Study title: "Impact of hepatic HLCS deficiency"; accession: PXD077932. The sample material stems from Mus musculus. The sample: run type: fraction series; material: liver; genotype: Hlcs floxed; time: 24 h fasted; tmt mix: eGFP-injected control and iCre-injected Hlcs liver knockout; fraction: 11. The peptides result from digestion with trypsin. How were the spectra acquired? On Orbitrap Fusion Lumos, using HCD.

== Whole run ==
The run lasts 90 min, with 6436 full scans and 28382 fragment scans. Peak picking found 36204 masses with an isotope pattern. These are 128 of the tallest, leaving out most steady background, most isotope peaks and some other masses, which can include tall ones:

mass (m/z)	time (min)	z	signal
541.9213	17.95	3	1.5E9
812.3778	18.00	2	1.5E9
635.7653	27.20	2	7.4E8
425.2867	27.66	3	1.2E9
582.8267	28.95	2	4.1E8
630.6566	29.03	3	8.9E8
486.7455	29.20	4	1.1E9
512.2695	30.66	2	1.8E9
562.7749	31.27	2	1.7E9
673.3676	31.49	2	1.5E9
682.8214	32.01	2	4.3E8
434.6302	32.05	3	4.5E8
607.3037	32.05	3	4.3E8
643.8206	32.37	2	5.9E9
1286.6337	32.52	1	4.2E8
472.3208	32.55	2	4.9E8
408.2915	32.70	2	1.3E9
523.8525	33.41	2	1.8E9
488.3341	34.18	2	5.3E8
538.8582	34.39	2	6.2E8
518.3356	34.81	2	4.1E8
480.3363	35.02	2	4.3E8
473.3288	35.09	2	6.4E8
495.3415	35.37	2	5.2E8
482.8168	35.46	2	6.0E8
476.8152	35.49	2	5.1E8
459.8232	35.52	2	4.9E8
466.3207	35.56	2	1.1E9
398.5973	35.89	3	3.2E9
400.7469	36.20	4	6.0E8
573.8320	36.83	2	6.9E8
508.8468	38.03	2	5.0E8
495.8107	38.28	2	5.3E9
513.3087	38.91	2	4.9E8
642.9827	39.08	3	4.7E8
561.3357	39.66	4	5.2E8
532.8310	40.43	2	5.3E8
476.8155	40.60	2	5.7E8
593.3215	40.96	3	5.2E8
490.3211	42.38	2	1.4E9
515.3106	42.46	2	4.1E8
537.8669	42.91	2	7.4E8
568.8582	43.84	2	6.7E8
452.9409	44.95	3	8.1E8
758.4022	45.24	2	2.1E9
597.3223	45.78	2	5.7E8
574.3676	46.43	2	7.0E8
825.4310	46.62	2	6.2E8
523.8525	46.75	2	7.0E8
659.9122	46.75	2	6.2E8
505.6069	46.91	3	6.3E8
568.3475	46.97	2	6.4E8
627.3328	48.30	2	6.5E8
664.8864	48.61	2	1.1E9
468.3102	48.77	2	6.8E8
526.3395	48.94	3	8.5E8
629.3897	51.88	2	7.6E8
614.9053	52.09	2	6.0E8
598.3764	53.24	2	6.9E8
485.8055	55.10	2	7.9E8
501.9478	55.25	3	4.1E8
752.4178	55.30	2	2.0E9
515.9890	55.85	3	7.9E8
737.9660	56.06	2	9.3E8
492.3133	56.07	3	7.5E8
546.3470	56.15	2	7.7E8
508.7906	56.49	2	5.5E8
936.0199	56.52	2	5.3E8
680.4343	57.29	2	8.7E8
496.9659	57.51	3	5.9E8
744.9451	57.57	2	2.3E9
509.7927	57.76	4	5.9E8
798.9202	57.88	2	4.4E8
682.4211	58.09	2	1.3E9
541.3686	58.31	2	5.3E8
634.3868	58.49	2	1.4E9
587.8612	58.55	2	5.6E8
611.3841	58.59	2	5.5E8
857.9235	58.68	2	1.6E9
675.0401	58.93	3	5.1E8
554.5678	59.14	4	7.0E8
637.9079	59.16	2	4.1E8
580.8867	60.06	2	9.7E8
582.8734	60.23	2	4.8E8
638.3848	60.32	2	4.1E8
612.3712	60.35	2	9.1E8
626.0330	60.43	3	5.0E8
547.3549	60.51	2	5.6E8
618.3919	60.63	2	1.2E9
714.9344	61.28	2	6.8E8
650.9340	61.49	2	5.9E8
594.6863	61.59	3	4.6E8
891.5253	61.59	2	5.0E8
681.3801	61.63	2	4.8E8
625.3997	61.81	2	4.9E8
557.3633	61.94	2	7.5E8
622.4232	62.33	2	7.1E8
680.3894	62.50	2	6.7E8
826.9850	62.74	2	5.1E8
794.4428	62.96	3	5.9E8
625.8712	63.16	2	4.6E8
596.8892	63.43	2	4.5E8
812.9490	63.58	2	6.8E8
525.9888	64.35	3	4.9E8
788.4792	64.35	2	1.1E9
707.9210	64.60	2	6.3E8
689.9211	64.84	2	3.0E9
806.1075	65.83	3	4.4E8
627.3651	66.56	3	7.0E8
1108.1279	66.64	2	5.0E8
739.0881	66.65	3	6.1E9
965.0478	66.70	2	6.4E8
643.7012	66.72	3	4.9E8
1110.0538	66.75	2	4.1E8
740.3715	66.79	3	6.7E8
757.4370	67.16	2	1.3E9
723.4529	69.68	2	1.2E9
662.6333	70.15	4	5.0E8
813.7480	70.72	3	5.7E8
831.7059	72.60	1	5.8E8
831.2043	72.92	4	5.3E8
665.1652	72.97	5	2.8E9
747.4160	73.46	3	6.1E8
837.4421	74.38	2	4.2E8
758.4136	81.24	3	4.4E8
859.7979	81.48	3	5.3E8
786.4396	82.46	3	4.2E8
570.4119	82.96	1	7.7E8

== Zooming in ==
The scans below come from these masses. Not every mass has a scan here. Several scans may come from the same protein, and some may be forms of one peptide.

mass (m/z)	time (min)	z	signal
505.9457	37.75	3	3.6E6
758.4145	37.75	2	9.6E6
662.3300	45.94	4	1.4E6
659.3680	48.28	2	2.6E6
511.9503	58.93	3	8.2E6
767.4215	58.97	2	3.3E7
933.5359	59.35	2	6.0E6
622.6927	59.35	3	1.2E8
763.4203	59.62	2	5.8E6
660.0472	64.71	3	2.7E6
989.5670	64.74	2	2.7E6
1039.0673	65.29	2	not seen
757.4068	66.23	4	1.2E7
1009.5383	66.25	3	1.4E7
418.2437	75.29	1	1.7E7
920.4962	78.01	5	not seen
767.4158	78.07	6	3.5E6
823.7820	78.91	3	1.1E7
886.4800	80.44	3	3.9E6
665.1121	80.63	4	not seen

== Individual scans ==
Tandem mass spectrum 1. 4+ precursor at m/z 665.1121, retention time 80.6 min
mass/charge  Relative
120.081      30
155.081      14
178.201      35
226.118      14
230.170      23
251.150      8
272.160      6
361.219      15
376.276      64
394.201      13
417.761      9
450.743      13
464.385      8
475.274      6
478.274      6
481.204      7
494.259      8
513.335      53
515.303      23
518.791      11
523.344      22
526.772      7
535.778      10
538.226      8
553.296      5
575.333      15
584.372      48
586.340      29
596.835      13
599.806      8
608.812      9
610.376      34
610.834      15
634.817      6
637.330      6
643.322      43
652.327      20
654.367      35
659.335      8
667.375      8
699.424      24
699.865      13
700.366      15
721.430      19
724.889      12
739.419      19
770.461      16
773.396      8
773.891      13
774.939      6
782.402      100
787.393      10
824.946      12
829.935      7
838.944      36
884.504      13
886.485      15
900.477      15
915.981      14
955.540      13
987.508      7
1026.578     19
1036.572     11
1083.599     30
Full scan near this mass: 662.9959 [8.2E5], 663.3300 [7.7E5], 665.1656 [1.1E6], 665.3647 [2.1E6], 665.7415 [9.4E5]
Top candidate: [TMT6plex]-YHEQLSTQSLIELFESFK[TMT6plex] 99%
Source protein: Clathrin heavy chain 1 (Cltc, Q68FD5)
Marked peaks: 376.276: y1, 643.322: b9-H2O^2, 610.376: y3, 120.081: imm(F), 230.170: whole tag, 523.344: y2, 652.327: b9^2, 739.419: y4, 700.366: b10-H2O^2+i, 900.477: b5, 886.485: y5, 450.743: b5^2, 394.201: b4^2, 699.865: b10-H2O^2, 535.778: b7-H2O^2, 787.393: b4, 608.812: b8^2, 659.335: b3, 599.806: b8-H2O^2, 494.259: b6^2, 987.508: b6, 829.935: b12^2
Further peaks fit a co-eluting peptide: [TMT6plex]-VADALANAAGHLDDLPGALSALSDLHAHK[TMT6plex] [z=5] - 513.335: y2, 515.303: b3, 584.372: y3, 586.340: b4, 699.424: b5, 721.430: y4, 770.461: b6, 884.504: b7, 955.540: b8, 1026.578: b9, 1036.572: y7, 1083.599: b10

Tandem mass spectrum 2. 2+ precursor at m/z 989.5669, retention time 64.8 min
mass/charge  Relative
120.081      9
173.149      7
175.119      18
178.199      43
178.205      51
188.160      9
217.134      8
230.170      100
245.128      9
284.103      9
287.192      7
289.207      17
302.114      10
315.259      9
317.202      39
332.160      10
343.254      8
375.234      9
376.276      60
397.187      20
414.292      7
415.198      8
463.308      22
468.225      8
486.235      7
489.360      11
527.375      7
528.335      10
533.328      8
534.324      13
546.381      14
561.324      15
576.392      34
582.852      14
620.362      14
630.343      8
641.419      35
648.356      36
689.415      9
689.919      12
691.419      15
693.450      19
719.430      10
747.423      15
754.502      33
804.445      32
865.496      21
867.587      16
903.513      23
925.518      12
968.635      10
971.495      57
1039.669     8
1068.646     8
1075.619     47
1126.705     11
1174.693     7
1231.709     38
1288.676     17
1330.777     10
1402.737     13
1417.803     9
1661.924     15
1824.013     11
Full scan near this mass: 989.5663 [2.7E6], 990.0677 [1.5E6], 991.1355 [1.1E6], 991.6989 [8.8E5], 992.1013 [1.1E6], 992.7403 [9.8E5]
Top candidate: [TMT6plex]-SPFSVGVSPSLDLSK[TMT6plex] 99%
Source protein: Filamin-A (Flna, Q8BTM8)
Marked peaks: 230.170: whole tag, 376.276: y1, 1075.619: y8, 317.202: b1, 1231.709: y10, 648.356: b4, 576.392: y3, 804.445: b6, 903.513: b7, 463.308: y2, 289.207: a1, 747.423: b5, 1661.924: y14, 691.419: y4, 561.324: b3, 620.362: a4, 1402.737: b12, 332.160: internal-PFS, 1330.777: y11, 719.430: a5, 1417.803: y12, 120.081: imm(F), 630.343: b4-H2O, 533.328: a3, 1174.693: y9

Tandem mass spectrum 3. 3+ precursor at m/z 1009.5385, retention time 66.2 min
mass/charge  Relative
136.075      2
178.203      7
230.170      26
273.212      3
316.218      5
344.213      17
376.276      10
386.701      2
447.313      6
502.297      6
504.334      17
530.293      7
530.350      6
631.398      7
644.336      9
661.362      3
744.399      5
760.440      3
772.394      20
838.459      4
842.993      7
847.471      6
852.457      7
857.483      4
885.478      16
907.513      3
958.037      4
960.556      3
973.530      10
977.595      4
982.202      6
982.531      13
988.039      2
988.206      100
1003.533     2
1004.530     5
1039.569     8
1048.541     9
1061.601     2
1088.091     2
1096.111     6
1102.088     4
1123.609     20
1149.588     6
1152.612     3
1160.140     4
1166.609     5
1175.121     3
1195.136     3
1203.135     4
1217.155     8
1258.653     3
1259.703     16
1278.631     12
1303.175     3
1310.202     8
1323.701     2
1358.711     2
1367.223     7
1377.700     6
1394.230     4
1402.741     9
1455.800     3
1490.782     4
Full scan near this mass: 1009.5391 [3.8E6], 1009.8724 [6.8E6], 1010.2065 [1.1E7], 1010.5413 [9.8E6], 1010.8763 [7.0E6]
Top candidate: [TMT6plex]-NWNQLYTEVLGRPTTLSETM[Oxidation]AK[TMT6plex] 99%
Source protein: UDP-glucuronosyltransferase (Ugt2b34, Q8K154)
Marked peaks: 988.206: parent-CH4SO^3, 230.170: whole tag, 772.394: b4, 344.213: b1, 885.478: b5, 1259.703: y10-CH4SO, 1278.631: b8, 376.276: y1, 1048.541: b6, 644.336: b3, 530.293: b2, 852.457: b12^2, 631.398: y4-CH4SO, 1377.700: b9, 847.471: y6-CH4SO, 447.313: y2, 530.350: y3-CH4SO, 502.297: a2, 1149.588: b7, 1166.609: b18^2, 316.218: a1, 744.399: a4, 857.483: a5, 1102.088: b17^2, 1490.782: b10, 960.556: y7-CH4SO, 760.440: y5-CH4SO, 1323.701: y10, 1061.601: y8-CH4SO, 1003.533: parent-H2O^3, 136.075: imm(Y)

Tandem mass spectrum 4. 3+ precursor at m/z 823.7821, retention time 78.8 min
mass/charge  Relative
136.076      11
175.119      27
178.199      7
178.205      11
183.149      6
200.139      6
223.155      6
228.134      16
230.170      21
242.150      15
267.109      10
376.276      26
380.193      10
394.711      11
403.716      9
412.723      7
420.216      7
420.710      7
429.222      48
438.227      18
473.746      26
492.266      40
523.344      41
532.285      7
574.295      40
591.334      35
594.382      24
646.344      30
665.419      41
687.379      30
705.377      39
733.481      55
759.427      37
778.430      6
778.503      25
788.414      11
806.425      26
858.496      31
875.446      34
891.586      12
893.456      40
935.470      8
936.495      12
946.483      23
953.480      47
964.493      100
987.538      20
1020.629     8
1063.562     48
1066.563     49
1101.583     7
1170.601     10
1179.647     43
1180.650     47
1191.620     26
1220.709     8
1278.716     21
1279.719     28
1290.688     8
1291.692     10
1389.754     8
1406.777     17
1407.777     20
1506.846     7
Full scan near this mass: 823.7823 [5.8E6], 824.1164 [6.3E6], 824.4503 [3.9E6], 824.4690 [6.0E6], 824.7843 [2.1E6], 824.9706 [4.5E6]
Top candidate: [TMT6plex]-FDVNTSAVQVLIEHIGNLDR 99%
Source protein: Clathrin heavy chain 1 (Cltc, Q68FD5)
Marked peaks: 964.493: b7, 1066.563: y9, 1063.562: b8, 1180.650: y10+i, 953.480: y8, 1179.647: y10, 893.456: b6, 574.295: y5, 492.266: b2, 705.377: b4, 591.334: b3, 875.446: b6-H2O, 687.379: y6, 1279.719: y11+i, 175.119: y1, 1191.620: b9, 806.425: b5, 946.483: b7-H2O, 230.170: whole tag, 1278.716: y11, 1407.777: y12+i, 1406.777: y12, 228.134: internal-VQ, 936.495: a7, 788.414: b5-H2O, 267.109: internal-EH, 380.193: internal-IEH, 1291.692: b10+i, 403.716: y7-H2O^2, 1389.754: y12-NH3, 1290.688: b10, 935.470: y8-H2O, 412.723: y7^2, 778.430: a5, 200.139: internal-VQ-CO

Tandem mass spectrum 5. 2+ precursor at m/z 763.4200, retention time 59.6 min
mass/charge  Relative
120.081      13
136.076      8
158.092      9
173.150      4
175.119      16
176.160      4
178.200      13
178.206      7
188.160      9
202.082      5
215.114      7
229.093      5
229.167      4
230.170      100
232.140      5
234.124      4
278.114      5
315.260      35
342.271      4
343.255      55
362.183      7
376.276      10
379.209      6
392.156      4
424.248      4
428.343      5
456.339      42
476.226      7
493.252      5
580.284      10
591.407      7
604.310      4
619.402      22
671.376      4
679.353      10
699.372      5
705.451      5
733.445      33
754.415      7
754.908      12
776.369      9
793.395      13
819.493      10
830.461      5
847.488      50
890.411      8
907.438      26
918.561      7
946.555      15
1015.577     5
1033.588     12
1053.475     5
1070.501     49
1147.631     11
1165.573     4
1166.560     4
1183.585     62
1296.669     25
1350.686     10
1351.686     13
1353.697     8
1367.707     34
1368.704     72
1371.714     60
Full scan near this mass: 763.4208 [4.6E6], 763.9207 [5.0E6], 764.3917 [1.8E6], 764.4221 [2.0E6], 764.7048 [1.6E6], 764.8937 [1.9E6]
Top candidate: [TMT6plex]-LLYNNVSNFGR 99%
Source protein: Clathrin heavy chain 1 (Cltc, Q68FD5)
Marked peaks: 230.170: whole tag, 1183.585: y10, 343.255: b1, 847.488: b5, 1070.501: y9, 456.339: b2, 315.260: a1, 733.445: b4, 907.438: y8, 619.402: b3, 175.119: y1, 946.555: b6, 120.081: imm(F), 793.395: y7, 754.908: parent-NH3^2, 1033.588: b7, 1147.631: b8, 819.493: a5, 679.353: y6, 580.284: y5, 158.092: y1-NH3, 776.369: y7-NH3, 890.411: y8-NH3, 136.076: imm(Y), 754.415: parent-H2O^2, 362.183: y3-NH3, 476.226: y4-NH3, 215.114: y2-NH3, 918.561: a6, 591.407: a3, 379.209: y3, 232.140: y2, 229.093: internal-NN, 428.343: a2, 493.252: y4, 830.461: b5-NH3, 202.082: internal-SN, 1015.577: b7-H2O, 705.451: a4, 1053.475: y9-NH3, 278.114: internal-YN, 392.156: internal-YNN, 1166.560: y10-NH3, 1165.573: y10-H2O

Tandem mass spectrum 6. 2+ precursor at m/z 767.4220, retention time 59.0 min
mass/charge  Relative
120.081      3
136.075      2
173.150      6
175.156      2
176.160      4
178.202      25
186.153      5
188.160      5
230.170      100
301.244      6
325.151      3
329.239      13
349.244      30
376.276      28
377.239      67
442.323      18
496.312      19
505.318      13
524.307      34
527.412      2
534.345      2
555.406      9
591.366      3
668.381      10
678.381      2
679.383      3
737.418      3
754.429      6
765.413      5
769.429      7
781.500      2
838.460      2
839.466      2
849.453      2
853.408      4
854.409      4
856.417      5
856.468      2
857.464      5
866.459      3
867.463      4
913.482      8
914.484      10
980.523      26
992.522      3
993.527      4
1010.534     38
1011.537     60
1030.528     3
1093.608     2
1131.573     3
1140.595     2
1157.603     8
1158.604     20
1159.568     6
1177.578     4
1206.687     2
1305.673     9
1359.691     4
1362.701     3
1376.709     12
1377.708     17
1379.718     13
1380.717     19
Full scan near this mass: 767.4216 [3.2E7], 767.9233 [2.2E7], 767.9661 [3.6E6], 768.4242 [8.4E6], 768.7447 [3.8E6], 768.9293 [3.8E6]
Top candidate: [TMT6plex]-FFPGSTYEK[TMT6plex] 99%
Source protein: UDP-glucuronosyltransferase (Ugt2b34, Q8K154)
Marked peaks: 230.170: whole tag, 377.239: b1, 1010.534: y7, 524.307: b2, 349.244: a1, 376.276: y1, 496.312: a2, 505.318: y2, 668.381: y3, 1157.603: y8, 913.482: y6, 769.429: y4, 765.413: b5, 120.081: imm(F), 737.418: a5, 992.522: y7-H2O, 866.459: b6, 856.468: y5, 839.466: a6+i, 678.381: b4, 136.075: imm(Y), 838.460: a6

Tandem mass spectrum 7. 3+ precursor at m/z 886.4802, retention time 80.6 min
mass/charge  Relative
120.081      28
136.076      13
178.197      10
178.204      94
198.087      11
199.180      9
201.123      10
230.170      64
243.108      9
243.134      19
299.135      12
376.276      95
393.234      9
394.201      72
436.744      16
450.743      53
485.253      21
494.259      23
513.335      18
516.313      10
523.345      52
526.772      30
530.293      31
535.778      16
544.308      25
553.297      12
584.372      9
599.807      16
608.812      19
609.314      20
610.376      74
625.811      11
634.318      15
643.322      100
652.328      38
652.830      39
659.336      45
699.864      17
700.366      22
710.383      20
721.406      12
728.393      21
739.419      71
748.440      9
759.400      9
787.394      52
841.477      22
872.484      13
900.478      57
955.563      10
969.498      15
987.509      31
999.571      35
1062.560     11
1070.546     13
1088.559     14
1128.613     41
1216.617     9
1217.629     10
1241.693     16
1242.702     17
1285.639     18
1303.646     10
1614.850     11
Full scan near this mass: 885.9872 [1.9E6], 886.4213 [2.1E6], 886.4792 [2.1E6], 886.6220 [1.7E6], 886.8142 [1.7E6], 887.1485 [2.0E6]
The same neutral mass as scan 1, at another charge and at about the same time. Recurring here: that scan's b6, b6^2, b8^2, b9^2, y1, y2, y3 and y4.
Top candidate: [TMT6plex]-YHEQLSTQSLIELFESFK[TMT6plex] 99%
Source protein: Clathrin heavy chain 1 (Cltc, Q68FD5)
Marked peaks: 643.322: b9-H2O^2, 376.276: y1, 610.376: y3, 394.201: b4^2, 739.419: y4, 230.170: whole tag, 900.478: b5, 450.743: b5^2, 787.394: b4, 523.345: y2, 659.336: b3, 1128.613: y7, 652.830: b9^2+i, 652.328: b9^2, 999.571: y6, 987.509: b6, 530.293: b2, 120.081: imm(F), 494.259: b6^2, 700.366: b10-H2O^2+i, 485.253: b6-H2O^2, 609.314: b8^2+i, 243.134: internal-IE, 608.812: b8^2, 1285.639: b9-H2O, 699.864: b10-H2O^2, 1242.702: y8+i, 599.807: b8-H2O^2, 535.778: b7-H2O^2, 1241.693: y8, 969.498: b6-H2O, 1088.559: b7, 136.076: imm(Y), 1070.546: b7-H2O, 872.484: a5, 721.406: y10^2, 1217.629: b8+i, 1303.646: b9, 201.123: internal-LS, 1216.617: b8, 393.234: b1, 759.400: a4

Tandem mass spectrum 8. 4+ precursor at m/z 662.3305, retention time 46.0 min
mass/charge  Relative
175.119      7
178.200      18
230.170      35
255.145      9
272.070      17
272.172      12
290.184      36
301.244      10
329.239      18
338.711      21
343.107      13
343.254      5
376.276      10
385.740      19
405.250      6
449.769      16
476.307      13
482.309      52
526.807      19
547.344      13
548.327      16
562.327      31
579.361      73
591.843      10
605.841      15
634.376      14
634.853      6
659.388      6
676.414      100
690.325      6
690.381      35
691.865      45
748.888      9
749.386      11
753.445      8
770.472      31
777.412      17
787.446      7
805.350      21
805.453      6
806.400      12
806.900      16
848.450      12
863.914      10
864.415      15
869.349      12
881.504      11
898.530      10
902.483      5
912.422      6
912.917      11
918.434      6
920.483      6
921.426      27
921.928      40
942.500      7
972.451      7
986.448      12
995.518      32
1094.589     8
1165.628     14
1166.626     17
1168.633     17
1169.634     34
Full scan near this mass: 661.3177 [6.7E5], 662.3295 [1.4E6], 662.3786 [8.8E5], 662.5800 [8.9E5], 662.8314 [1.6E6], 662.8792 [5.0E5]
Top candidate: [TMT6plex]-IVRGDQPGASGDNDDDEPPPLPR 99%
Source protein: Membrane-associated progesterone receptor component 1 (Pgrmc1, O55022)
Marked peaks: 676.414: y6, 579.361: y5, 482.309: y4, 691.865: b12^2, 921.928: b16^2+i, 290.184: y5^2, 230.170: whole tag, 562.327: b9^2, 770.472: b5, 921.426: b16^2, 338.711: y6^2, 385.740: b5^2, 526.807: b8^2, 449.769: b6^2, 806.900: b14^2+i, 605.841: b10^2, 864.415: b15^2+i, 272.172: y2, 806.400: b14^2, 881.504: b6-NH3, 749.386: b13^2+i, 912.917: b16-NH3^2, 863.914: b15^2, 898.530: b6, 748.888: b13^2, 255.145: y2-NH3, 753.445: b5-NH3, 175.119: y1, 787.446: y7-H2O, 805.453: y7, 405.250: internal-PPPL, 920.483: y8, 659.388: y6-NH3, 912.422: b16-H2O^2, 343.254: b1

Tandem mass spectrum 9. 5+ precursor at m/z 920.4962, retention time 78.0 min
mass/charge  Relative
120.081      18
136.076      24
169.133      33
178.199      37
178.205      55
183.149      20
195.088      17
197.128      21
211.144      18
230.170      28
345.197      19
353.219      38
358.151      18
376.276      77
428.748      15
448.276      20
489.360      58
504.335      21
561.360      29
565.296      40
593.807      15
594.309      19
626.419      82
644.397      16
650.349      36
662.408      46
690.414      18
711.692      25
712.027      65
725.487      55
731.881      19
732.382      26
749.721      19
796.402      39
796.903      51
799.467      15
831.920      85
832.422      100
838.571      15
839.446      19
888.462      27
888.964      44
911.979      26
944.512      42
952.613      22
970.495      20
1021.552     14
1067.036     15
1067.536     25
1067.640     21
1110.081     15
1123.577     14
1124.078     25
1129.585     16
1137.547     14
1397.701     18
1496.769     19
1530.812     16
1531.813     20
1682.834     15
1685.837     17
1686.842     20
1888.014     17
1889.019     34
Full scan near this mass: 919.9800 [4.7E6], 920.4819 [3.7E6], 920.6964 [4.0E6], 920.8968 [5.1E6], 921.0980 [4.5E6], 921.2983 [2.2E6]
Top candidate: [TMT6plex]-AFITHGGTN[Deamidated]GIYEAIYHGIPVVGIPLFGDQYDNIVHLK[TMT6plex] 95%
Source protein: UDP-glucuronosyltransferase (Ugt2b34, Q8K154)
Marked peaks: 832.422: b14^2+i, 831.920: b14^2, 626.419: y3, 376.276: y1, 489.360: y2, 725.487: y4, 796.903: b13^2+i, 662.408: b4, 888.964: b15^2+i, 944.512: y14^2, 565.296: b9^2, 796.402: b13^2, 353.219: internal-PVVG, 650.349: b11^2, 1889.019: y14+i, 169.133: internal-PV-CO, 561.360: b3, 230.170: whole tag, 888.462: b15^2, 732.382: b12^2+i, 1067.536: b18^2+i, 711.692: b18^3, 1124.078: b19^2+i, 136.076: imm(Y), 952.613: y6, 1067.640: y7, 197.128: internal-PV, 448.276: b2, 1531.813: y11+i, 183.149: internal-IP-CO, 731.881: b12^2, 839.446: y12^2, 594.309: b10^2+i, 211.144: internal-IP, 120.081: imm(F), 358.151: internal-YHG, 1888.014: y14, 195.088: internal-HG, 1129.585: b9, 644.397: b4-H2O, 1530.812: y11, 428.748: b6^2, 593.807: b10^2, 838.571: y5, 799.467: b5, 1067.036: b18^2, 1123.577: b19^2

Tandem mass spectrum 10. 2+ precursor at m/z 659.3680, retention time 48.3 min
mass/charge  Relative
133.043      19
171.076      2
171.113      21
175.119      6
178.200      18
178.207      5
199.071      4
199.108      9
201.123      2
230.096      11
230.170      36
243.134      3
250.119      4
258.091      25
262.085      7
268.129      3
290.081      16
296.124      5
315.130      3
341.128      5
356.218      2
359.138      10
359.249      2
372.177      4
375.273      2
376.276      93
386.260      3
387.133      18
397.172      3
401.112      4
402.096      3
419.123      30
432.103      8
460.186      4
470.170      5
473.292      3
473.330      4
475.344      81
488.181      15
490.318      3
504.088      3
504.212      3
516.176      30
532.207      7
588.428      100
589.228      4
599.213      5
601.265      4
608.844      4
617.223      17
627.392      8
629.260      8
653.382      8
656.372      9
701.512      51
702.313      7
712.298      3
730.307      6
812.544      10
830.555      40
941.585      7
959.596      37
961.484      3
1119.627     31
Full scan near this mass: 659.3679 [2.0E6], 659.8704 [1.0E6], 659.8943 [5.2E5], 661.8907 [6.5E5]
Top candidate: TPC[Carbamidomethyl]EEILVK[TMT6plex] 99%
Source protein: Filamin-A (Flna, Q8BTM8)
Marked peaks: 588.428: y3, 376.276: y1, 475.344: y2, 701.512: y4, 830.555: y5, 959.596: y6, 230.170: whole tag, 1119.627: y7, 516.176: internal-PC[Carbamidomethyl]EE, 419.123: internal-C[Carbamidomethyl]EE, 258.091: internal-PC[Carbamidomethyl], 171.113: a2, 133.043: imm(C(cam)), 387.133: internal-PC[Carbamidomethyl]E, 617.223: b5, 290.081: internal-C[Carbamidomethyl]E, 488.181: b4, 230.096: internal-PC[Carbamidomethyl]-CO, 359.138: b3, 812.544: y5-H2O, 199.108: b2, 629.260: internal-PC[Carbamidomethyl]EEI, 941.585: y6-H2O, 262.085: internal-C[Carbamidomethyl]E-CO, 532.207: internal-C[Carbamidomethyl]EEI, 702.313: a6, 730.307: b6, 599.213: b5-H2O, 341.128: b3-H2O, 470.170: b4-H2O, 460.186: a4, 608.844: y8^2, 372.177: internal-EEI, 589.228: a5, 401.112: internal-C[Carbamidomethyl]EE-H2O, 712.298: b6-H2O, 243.134: internal-EI, 356.218: internal-EIL, 359.249: y1-NH3

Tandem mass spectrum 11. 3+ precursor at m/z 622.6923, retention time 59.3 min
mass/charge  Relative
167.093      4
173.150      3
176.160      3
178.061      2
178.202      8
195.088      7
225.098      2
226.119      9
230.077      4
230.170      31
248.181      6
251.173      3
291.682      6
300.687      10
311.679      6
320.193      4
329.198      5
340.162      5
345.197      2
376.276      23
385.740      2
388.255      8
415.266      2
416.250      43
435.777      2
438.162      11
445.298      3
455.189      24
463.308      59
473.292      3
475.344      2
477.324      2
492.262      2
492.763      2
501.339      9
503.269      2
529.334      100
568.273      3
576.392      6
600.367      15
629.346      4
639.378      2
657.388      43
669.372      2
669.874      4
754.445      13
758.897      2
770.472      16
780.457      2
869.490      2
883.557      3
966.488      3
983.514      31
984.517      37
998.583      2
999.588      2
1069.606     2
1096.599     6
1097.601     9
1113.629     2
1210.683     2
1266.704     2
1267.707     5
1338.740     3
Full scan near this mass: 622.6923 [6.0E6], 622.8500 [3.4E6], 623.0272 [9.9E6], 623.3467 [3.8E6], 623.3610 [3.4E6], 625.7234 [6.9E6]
Top candidate: [TMT6plex]-WIPQNDLLGHSK[TMT6plex] 99%
Source protein: UDP-glucuronosyltransferase (Ugt2b34, Q8K154)
Marked peaks: 529.334: b2, 463.308: y2, 416.250: b1, 657.388: y4, 984.517: b6+i, 983.514: b6, 230.170: whole tag, 455.189: internal-PQND, 376.276: y1, 770.472: y5, 600.367: y3, 754.445: b4, 300.687: y3^2, 501.339: a2, 226.119: internal-PQ, 388.255: a1, 195.088: internal-GH, 1096.599: b7, 291.682: y3-H2O^2, 329.198: y4^2, 340.162: internal-PQN, 167.093: internal-GH-CO, 320.193: y4-H2O^2, 230.077: internal-ND, 883.557: y6, 445.298: y2-H2O, 568.273: internal-PQNDL, 966.488: b6-NH3, 639.378: y4-H2O, 1266.704: b9, 385.740: y5^2, 669.372: y10^2, 225.098: internal-HS, 999.588: y7+i, 998.583: y7

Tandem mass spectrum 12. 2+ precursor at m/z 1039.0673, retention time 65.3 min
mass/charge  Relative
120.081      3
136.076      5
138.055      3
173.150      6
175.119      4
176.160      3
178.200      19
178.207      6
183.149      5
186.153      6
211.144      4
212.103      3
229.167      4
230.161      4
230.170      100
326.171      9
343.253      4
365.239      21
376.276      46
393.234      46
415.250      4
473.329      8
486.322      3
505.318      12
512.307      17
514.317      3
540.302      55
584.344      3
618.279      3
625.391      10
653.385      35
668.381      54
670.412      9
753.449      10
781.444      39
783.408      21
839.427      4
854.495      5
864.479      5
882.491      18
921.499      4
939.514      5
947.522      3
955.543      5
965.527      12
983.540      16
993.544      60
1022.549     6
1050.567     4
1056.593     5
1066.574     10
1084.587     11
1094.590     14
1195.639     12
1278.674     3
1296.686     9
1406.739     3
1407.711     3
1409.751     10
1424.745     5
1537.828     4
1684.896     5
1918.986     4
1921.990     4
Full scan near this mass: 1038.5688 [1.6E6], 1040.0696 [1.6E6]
Top candidate: [TMT6plex]-YFLQTTTPLDYEK[TMT6plex] 99%
Source protein: Protocadherin 1 (Pcdh1, F7BJK1)
Marked peaks: 230.170: whole tag, 993.544: y6, 540.302: b2, 668.381: y3, 393.234: b1, 376.276: y1, 781.444: b4, 653.385: b3, 783.408: y4, 365.239: a1, 882.491: b5, 512.307: a2, 983.540: b6, 1094.590: y7, 1195.639: y8, 505.318: y2, 965.527: b6-H2O, 1084.587: b7, 1409.751: b10, 1066.574: b7-H2O, 753.449: a4, 625.391: a3, 1296.686: y9, 326.171: internal-PLD, 1424.745: y10, 1056.593: a7, 955.543: a6, 854.495: a5, 864.479: b5-H2O, 1684.896: y12, 183.149: internal-PL-CO, 136.076: imm(Y), 1537.828: y11, 211.144: internal-PL, 1278.674: y9-H2O, 120.081: imm(F), 1406.739: y10-H2O, 618.279: internal-PLDYE, 1407.711: y10-NH3

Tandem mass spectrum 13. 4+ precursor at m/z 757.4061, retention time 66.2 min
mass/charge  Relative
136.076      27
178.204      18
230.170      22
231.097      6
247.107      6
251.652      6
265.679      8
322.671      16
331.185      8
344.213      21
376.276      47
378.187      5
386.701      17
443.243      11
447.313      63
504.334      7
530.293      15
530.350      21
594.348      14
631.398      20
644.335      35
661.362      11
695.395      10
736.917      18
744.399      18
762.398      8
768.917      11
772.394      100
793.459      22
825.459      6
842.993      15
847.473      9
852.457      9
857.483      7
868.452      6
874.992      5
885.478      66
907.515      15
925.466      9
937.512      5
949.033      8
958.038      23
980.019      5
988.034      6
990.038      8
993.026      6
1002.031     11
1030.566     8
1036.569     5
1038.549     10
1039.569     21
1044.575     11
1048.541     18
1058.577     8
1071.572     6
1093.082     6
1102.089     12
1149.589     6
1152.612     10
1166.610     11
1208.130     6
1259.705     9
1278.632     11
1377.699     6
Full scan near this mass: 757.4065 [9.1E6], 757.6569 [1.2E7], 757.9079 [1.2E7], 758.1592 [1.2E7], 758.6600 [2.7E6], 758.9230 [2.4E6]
Same neutral mass as scan 3, at another charge and at about the same time. Recurring here: scan 3's b7, b8, b9, b12^2, b17^2, b18^2, y1 and y2.
Top candidate: [TMT6plex]-NWNQLYTEVLGRPTTLSETM[Oxidation]AK[TMT6plex] 99%
Source protein: UDP-glucuronosyltransferase (Ugt2b34, Q8K154)
Marked peaks: 772.394: b4, 885.478: b5, 447.313: y2, 376.276: y1, 644.335: b3, 136.076: imm(Y), 958.038: y16-CH4SO^2, 230.170: whole tag, 793.459: y13-CH4SO^2, 1039.569: y17-CH4SO^2, 530.350: y3-CH4SO, 344.213: b1, 631.398: y4-CH4SO, 744.399: a4, 1048.541: b6, 736.917: y12-CH4SO^2, 530.293: b2, 842.993: y14-CH4SO^2, 594.348: y3, 1102.089: b17^2, 1278.632: b8, 768.917: y12^2, 1166.610: b18^2, 1002.031: b15^2, 695.395: y4, 1259.705: y10-CH4SO, 852.457: b12^2, 847.473: y6-CH4SO, 1058.577: b16^2, 990.038: y16^2, 857.483: a5, 231.097: internal-TE, 1071.572: y17^2, 1093.082: b17-H2O^2, 1377.699: b9, 868.452: b5-NH3, 825.459: y13^2, 993.026: b15-H2O^2, 1149.589: b7, 1208.130: b19-H2O^2, 874.992: y14^2

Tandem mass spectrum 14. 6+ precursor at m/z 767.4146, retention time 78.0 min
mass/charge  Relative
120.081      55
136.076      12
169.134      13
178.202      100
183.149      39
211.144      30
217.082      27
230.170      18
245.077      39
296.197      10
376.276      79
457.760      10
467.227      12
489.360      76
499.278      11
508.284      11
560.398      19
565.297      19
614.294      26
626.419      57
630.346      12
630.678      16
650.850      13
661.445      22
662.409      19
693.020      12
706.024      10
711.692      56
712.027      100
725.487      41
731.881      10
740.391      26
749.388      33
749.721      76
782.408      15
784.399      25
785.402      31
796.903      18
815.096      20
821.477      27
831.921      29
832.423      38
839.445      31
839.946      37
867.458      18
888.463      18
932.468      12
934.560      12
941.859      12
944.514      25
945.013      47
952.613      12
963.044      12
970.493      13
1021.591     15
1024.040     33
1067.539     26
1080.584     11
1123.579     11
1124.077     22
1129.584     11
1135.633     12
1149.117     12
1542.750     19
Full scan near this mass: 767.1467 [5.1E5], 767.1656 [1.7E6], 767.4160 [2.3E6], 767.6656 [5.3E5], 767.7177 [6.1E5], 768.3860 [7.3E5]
Top candidate: [TMT6plex]-AFITHGGTN[Deamidated]GIYEAIYHGIPVVGIPLFGDQYDNIVHLK[TMT6plex] picked at isotope +1 90%
Source protein: UDP-glucuronosyltransferase (Ugt2b34, Q8K154)
Marked peaks: 712.027: b18^3+i, 376.276: y1, 749.721: b19^3+i, 489.360: y2, 626.419: y3, 711.692: b18^3, 120.081: imm(F), 945.013: y14^2+i, 725.487: y4, 832.423: b14^2+i, 839.946: y12^2+i, 749.388: b19^3, 839.445: y12^2, 831.921: b14^2, 944.514: y14^2, 1124.077: b19^2+i, 662.409: b4, 565.297: b9^2, 888.463: b15^2, 230.170: whole tag, 136.076: imm(Y), 952.613: y6, 941.859: y23^3, 1129.584: b9, 1123.579: b19^2, 731.881: b12^2, 296.197: internal-PVV

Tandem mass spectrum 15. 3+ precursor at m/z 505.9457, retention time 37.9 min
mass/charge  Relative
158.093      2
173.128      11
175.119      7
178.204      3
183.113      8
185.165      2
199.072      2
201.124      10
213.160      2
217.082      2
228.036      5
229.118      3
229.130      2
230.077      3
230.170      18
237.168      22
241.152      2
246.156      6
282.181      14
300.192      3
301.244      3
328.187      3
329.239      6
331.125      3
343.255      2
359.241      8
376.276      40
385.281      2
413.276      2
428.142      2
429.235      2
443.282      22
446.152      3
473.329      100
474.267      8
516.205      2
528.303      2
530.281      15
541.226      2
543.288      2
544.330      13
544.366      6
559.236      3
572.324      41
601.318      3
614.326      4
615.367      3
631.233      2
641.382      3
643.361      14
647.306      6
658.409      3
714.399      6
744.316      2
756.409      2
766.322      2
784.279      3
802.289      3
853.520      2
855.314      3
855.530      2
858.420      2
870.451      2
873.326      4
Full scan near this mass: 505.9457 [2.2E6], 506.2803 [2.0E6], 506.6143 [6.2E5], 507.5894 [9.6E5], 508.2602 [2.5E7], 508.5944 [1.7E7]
Top candidate: VTVLDTNDNAPK[TMT6plex] 99%
Source protein: Protocadherin 1 (Pcdh1, F7BJK1)
Marked peaks: 473.329: y2, 376.276: y1, 237.168: y2^2, 230.170: whole tag, 282.181: b3-H2O, 173.128: a2, 201.124: b2, 183.113: b2-H2O, 544.366: y3, 230.077: internal-ND, 641.382: y4-NH3, 328.187: internal-VLD, 300.192: b3, 446.152: internal-DTND, 229.118: internal-LD, 658.409: y4, 331.125: internal-DTN, 185.165: internal-VL-CO, 217.082: internal-DT, 858.420: b8, 429.235: internal-TVLD, 528.303: b5, 756.409: y5-NH3, 213.160: internal-VL, 385.281: a4, 870.451: y6-NH3, 413.276: b4, 199.072: internal-DT-H2O

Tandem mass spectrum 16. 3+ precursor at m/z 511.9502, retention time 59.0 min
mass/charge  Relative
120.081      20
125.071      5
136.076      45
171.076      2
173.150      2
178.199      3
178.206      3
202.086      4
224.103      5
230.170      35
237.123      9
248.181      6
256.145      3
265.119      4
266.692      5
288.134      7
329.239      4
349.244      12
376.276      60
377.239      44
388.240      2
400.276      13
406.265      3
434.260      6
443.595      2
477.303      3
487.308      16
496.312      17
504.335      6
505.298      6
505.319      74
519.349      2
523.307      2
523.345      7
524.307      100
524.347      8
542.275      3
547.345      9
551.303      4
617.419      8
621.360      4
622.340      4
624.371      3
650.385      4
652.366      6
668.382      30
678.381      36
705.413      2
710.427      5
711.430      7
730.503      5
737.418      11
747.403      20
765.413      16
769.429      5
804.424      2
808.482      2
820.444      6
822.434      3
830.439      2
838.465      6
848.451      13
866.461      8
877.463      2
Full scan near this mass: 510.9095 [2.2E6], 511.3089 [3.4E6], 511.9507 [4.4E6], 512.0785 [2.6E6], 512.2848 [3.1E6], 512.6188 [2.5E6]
Same neutral mass as scan 6, in a different charge state and at about the same time. The peaks in common include that scan's b2, b4, b5, b6, y1, y2, y3 and y4.
Top candidate: [TMT6plex]-FFPGSTYEK[TMT6plex] 99%
Source protein: UDP-glucuronosyltransferase (Ugt2b34, Q8K154)
Marked peaks: 524.307: b2, 505.319: y2, 376.276: y1, 136.076: imm(Y), 377.239: b1, 678.381: b4, 230.170: whole tag, 668.382: y3, 747.403: b5-H2O, 120.081: imm(F), 496.312: a2, 765.413: b5, 487.308: y2-H2O, 848.451: b6-H2O, 349.244: a1, 737.418: a5, 237.123: internal-TY-CO, 866.461: b6, 838.465: a6, 769.429: y4, 265.119: internal-TY, 621.360: b3, 650.385: a4

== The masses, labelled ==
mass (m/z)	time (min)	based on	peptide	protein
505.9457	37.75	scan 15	VTVLDTNDNAPK[TMT6plex]	Pcdh1
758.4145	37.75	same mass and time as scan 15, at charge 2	VTVLDTNDNAPK[TMT6plex]	Pcdh1
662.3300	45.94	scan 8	[TMT6plex]-IVRGDQPGASGDNDDDEPPPLPR	Pgrmc1
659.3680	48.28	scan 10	TPC[Carbamidomethyl]EEILVK[TMT6plex]	Flna
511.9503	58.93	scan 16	[TMT6plex]-FFPGSTYEK[TMT6plex]	Ugt2b34
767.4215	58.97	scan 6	[TMT6plex]-FFPGSTYEK[TMT6plex]	Ugt2b34
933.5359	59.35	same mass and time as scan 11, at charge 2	[TMT6plex]-WIPQNDLLGHSK[TMT6plex]	Ugt2b34
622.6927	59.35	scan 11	[TMT6plex]-WIPQNDLLGHSK[TMT6plex]	Ugt2b34
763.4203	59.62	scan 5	[TMT6plex]-LLYNNVSNFGR	Cltc
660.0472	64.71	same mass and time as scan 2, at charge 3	[TMT6plex]-SPFSVGVSPSLDLSK[TMT6plex]	Flna
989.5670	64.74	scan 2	[TMT6plex]-SPFSVGVSPSLDLSK[TMT6plex]	Flna
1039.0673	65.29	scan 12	[TMT6plex]-YFLQTTTPLDYEK[TMT6plex]	Pcdh1
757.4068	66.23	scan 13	[TMT6plex]-NWNQLYTEVLGRPTTLSETM[Oxidation]AK[TMT6plex]	Ugt2b34
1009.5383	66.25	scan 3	[TMT6plex]-NWNQLYTEVLGRPTTLSETM[Oxidation]AK[TMT6plex]	Ugt2b34
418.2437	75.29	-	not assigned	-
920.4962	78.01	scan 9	[TMT6plex]-AFITHGGTN[Deamidated]GIYEAIYHGIPVVGIPLFGDQYDNIVHLK[TMT6plex]	Ugt2b34
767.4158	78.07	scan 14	[TMT6plex]-AFITHGGTN[Deamidated]GIYEAIYHGIPVVGIPLFGDQYDNIVHLK[TMT6plex] picked at isotope +1	Ugt2b34
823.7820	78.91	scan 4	[TMT6plex]-FDVNTSAVQVLIEHIGNLDR	Cltc
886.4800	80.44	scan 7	[TMT6plex]-YHEQLSTQSLIELFESFK[TMT6plex]	Cltc
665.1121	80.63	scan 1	[TMT6plex]-YHEQLSTQSLIELFESFK[TMT6plex]	Cltc

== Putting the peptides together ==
- Scans 1, 4, 5 and 7: 3 peptides of Clathrin heavy chain 1 (Cltc, Q68FD5). These scans cover residues 689-706, 1075-1094 and 1216-1226 of its 1675 residues.
- Scans 2 and 10: 2 peptides of Filamin-A (Flna, Q8BTM8). These scans cover residues 959-973 and 2599-2607 of its 2647 residues.
- Scans 3, 6, 9, 11, 13, 14 and 16: 4 peptides of UDP-glucuronosyltransferase (Ugt2b34, Q8K154). These scans cover residues 177-185, 234-255, 359-370 and 373-410 of its 532 residues.
- Scans 12 and 15: 2 peptides of Protocadherin 1 (Pcdh1, F7BJK1). These scans cover residues 107-118 and 295-307 of its 1077 residues.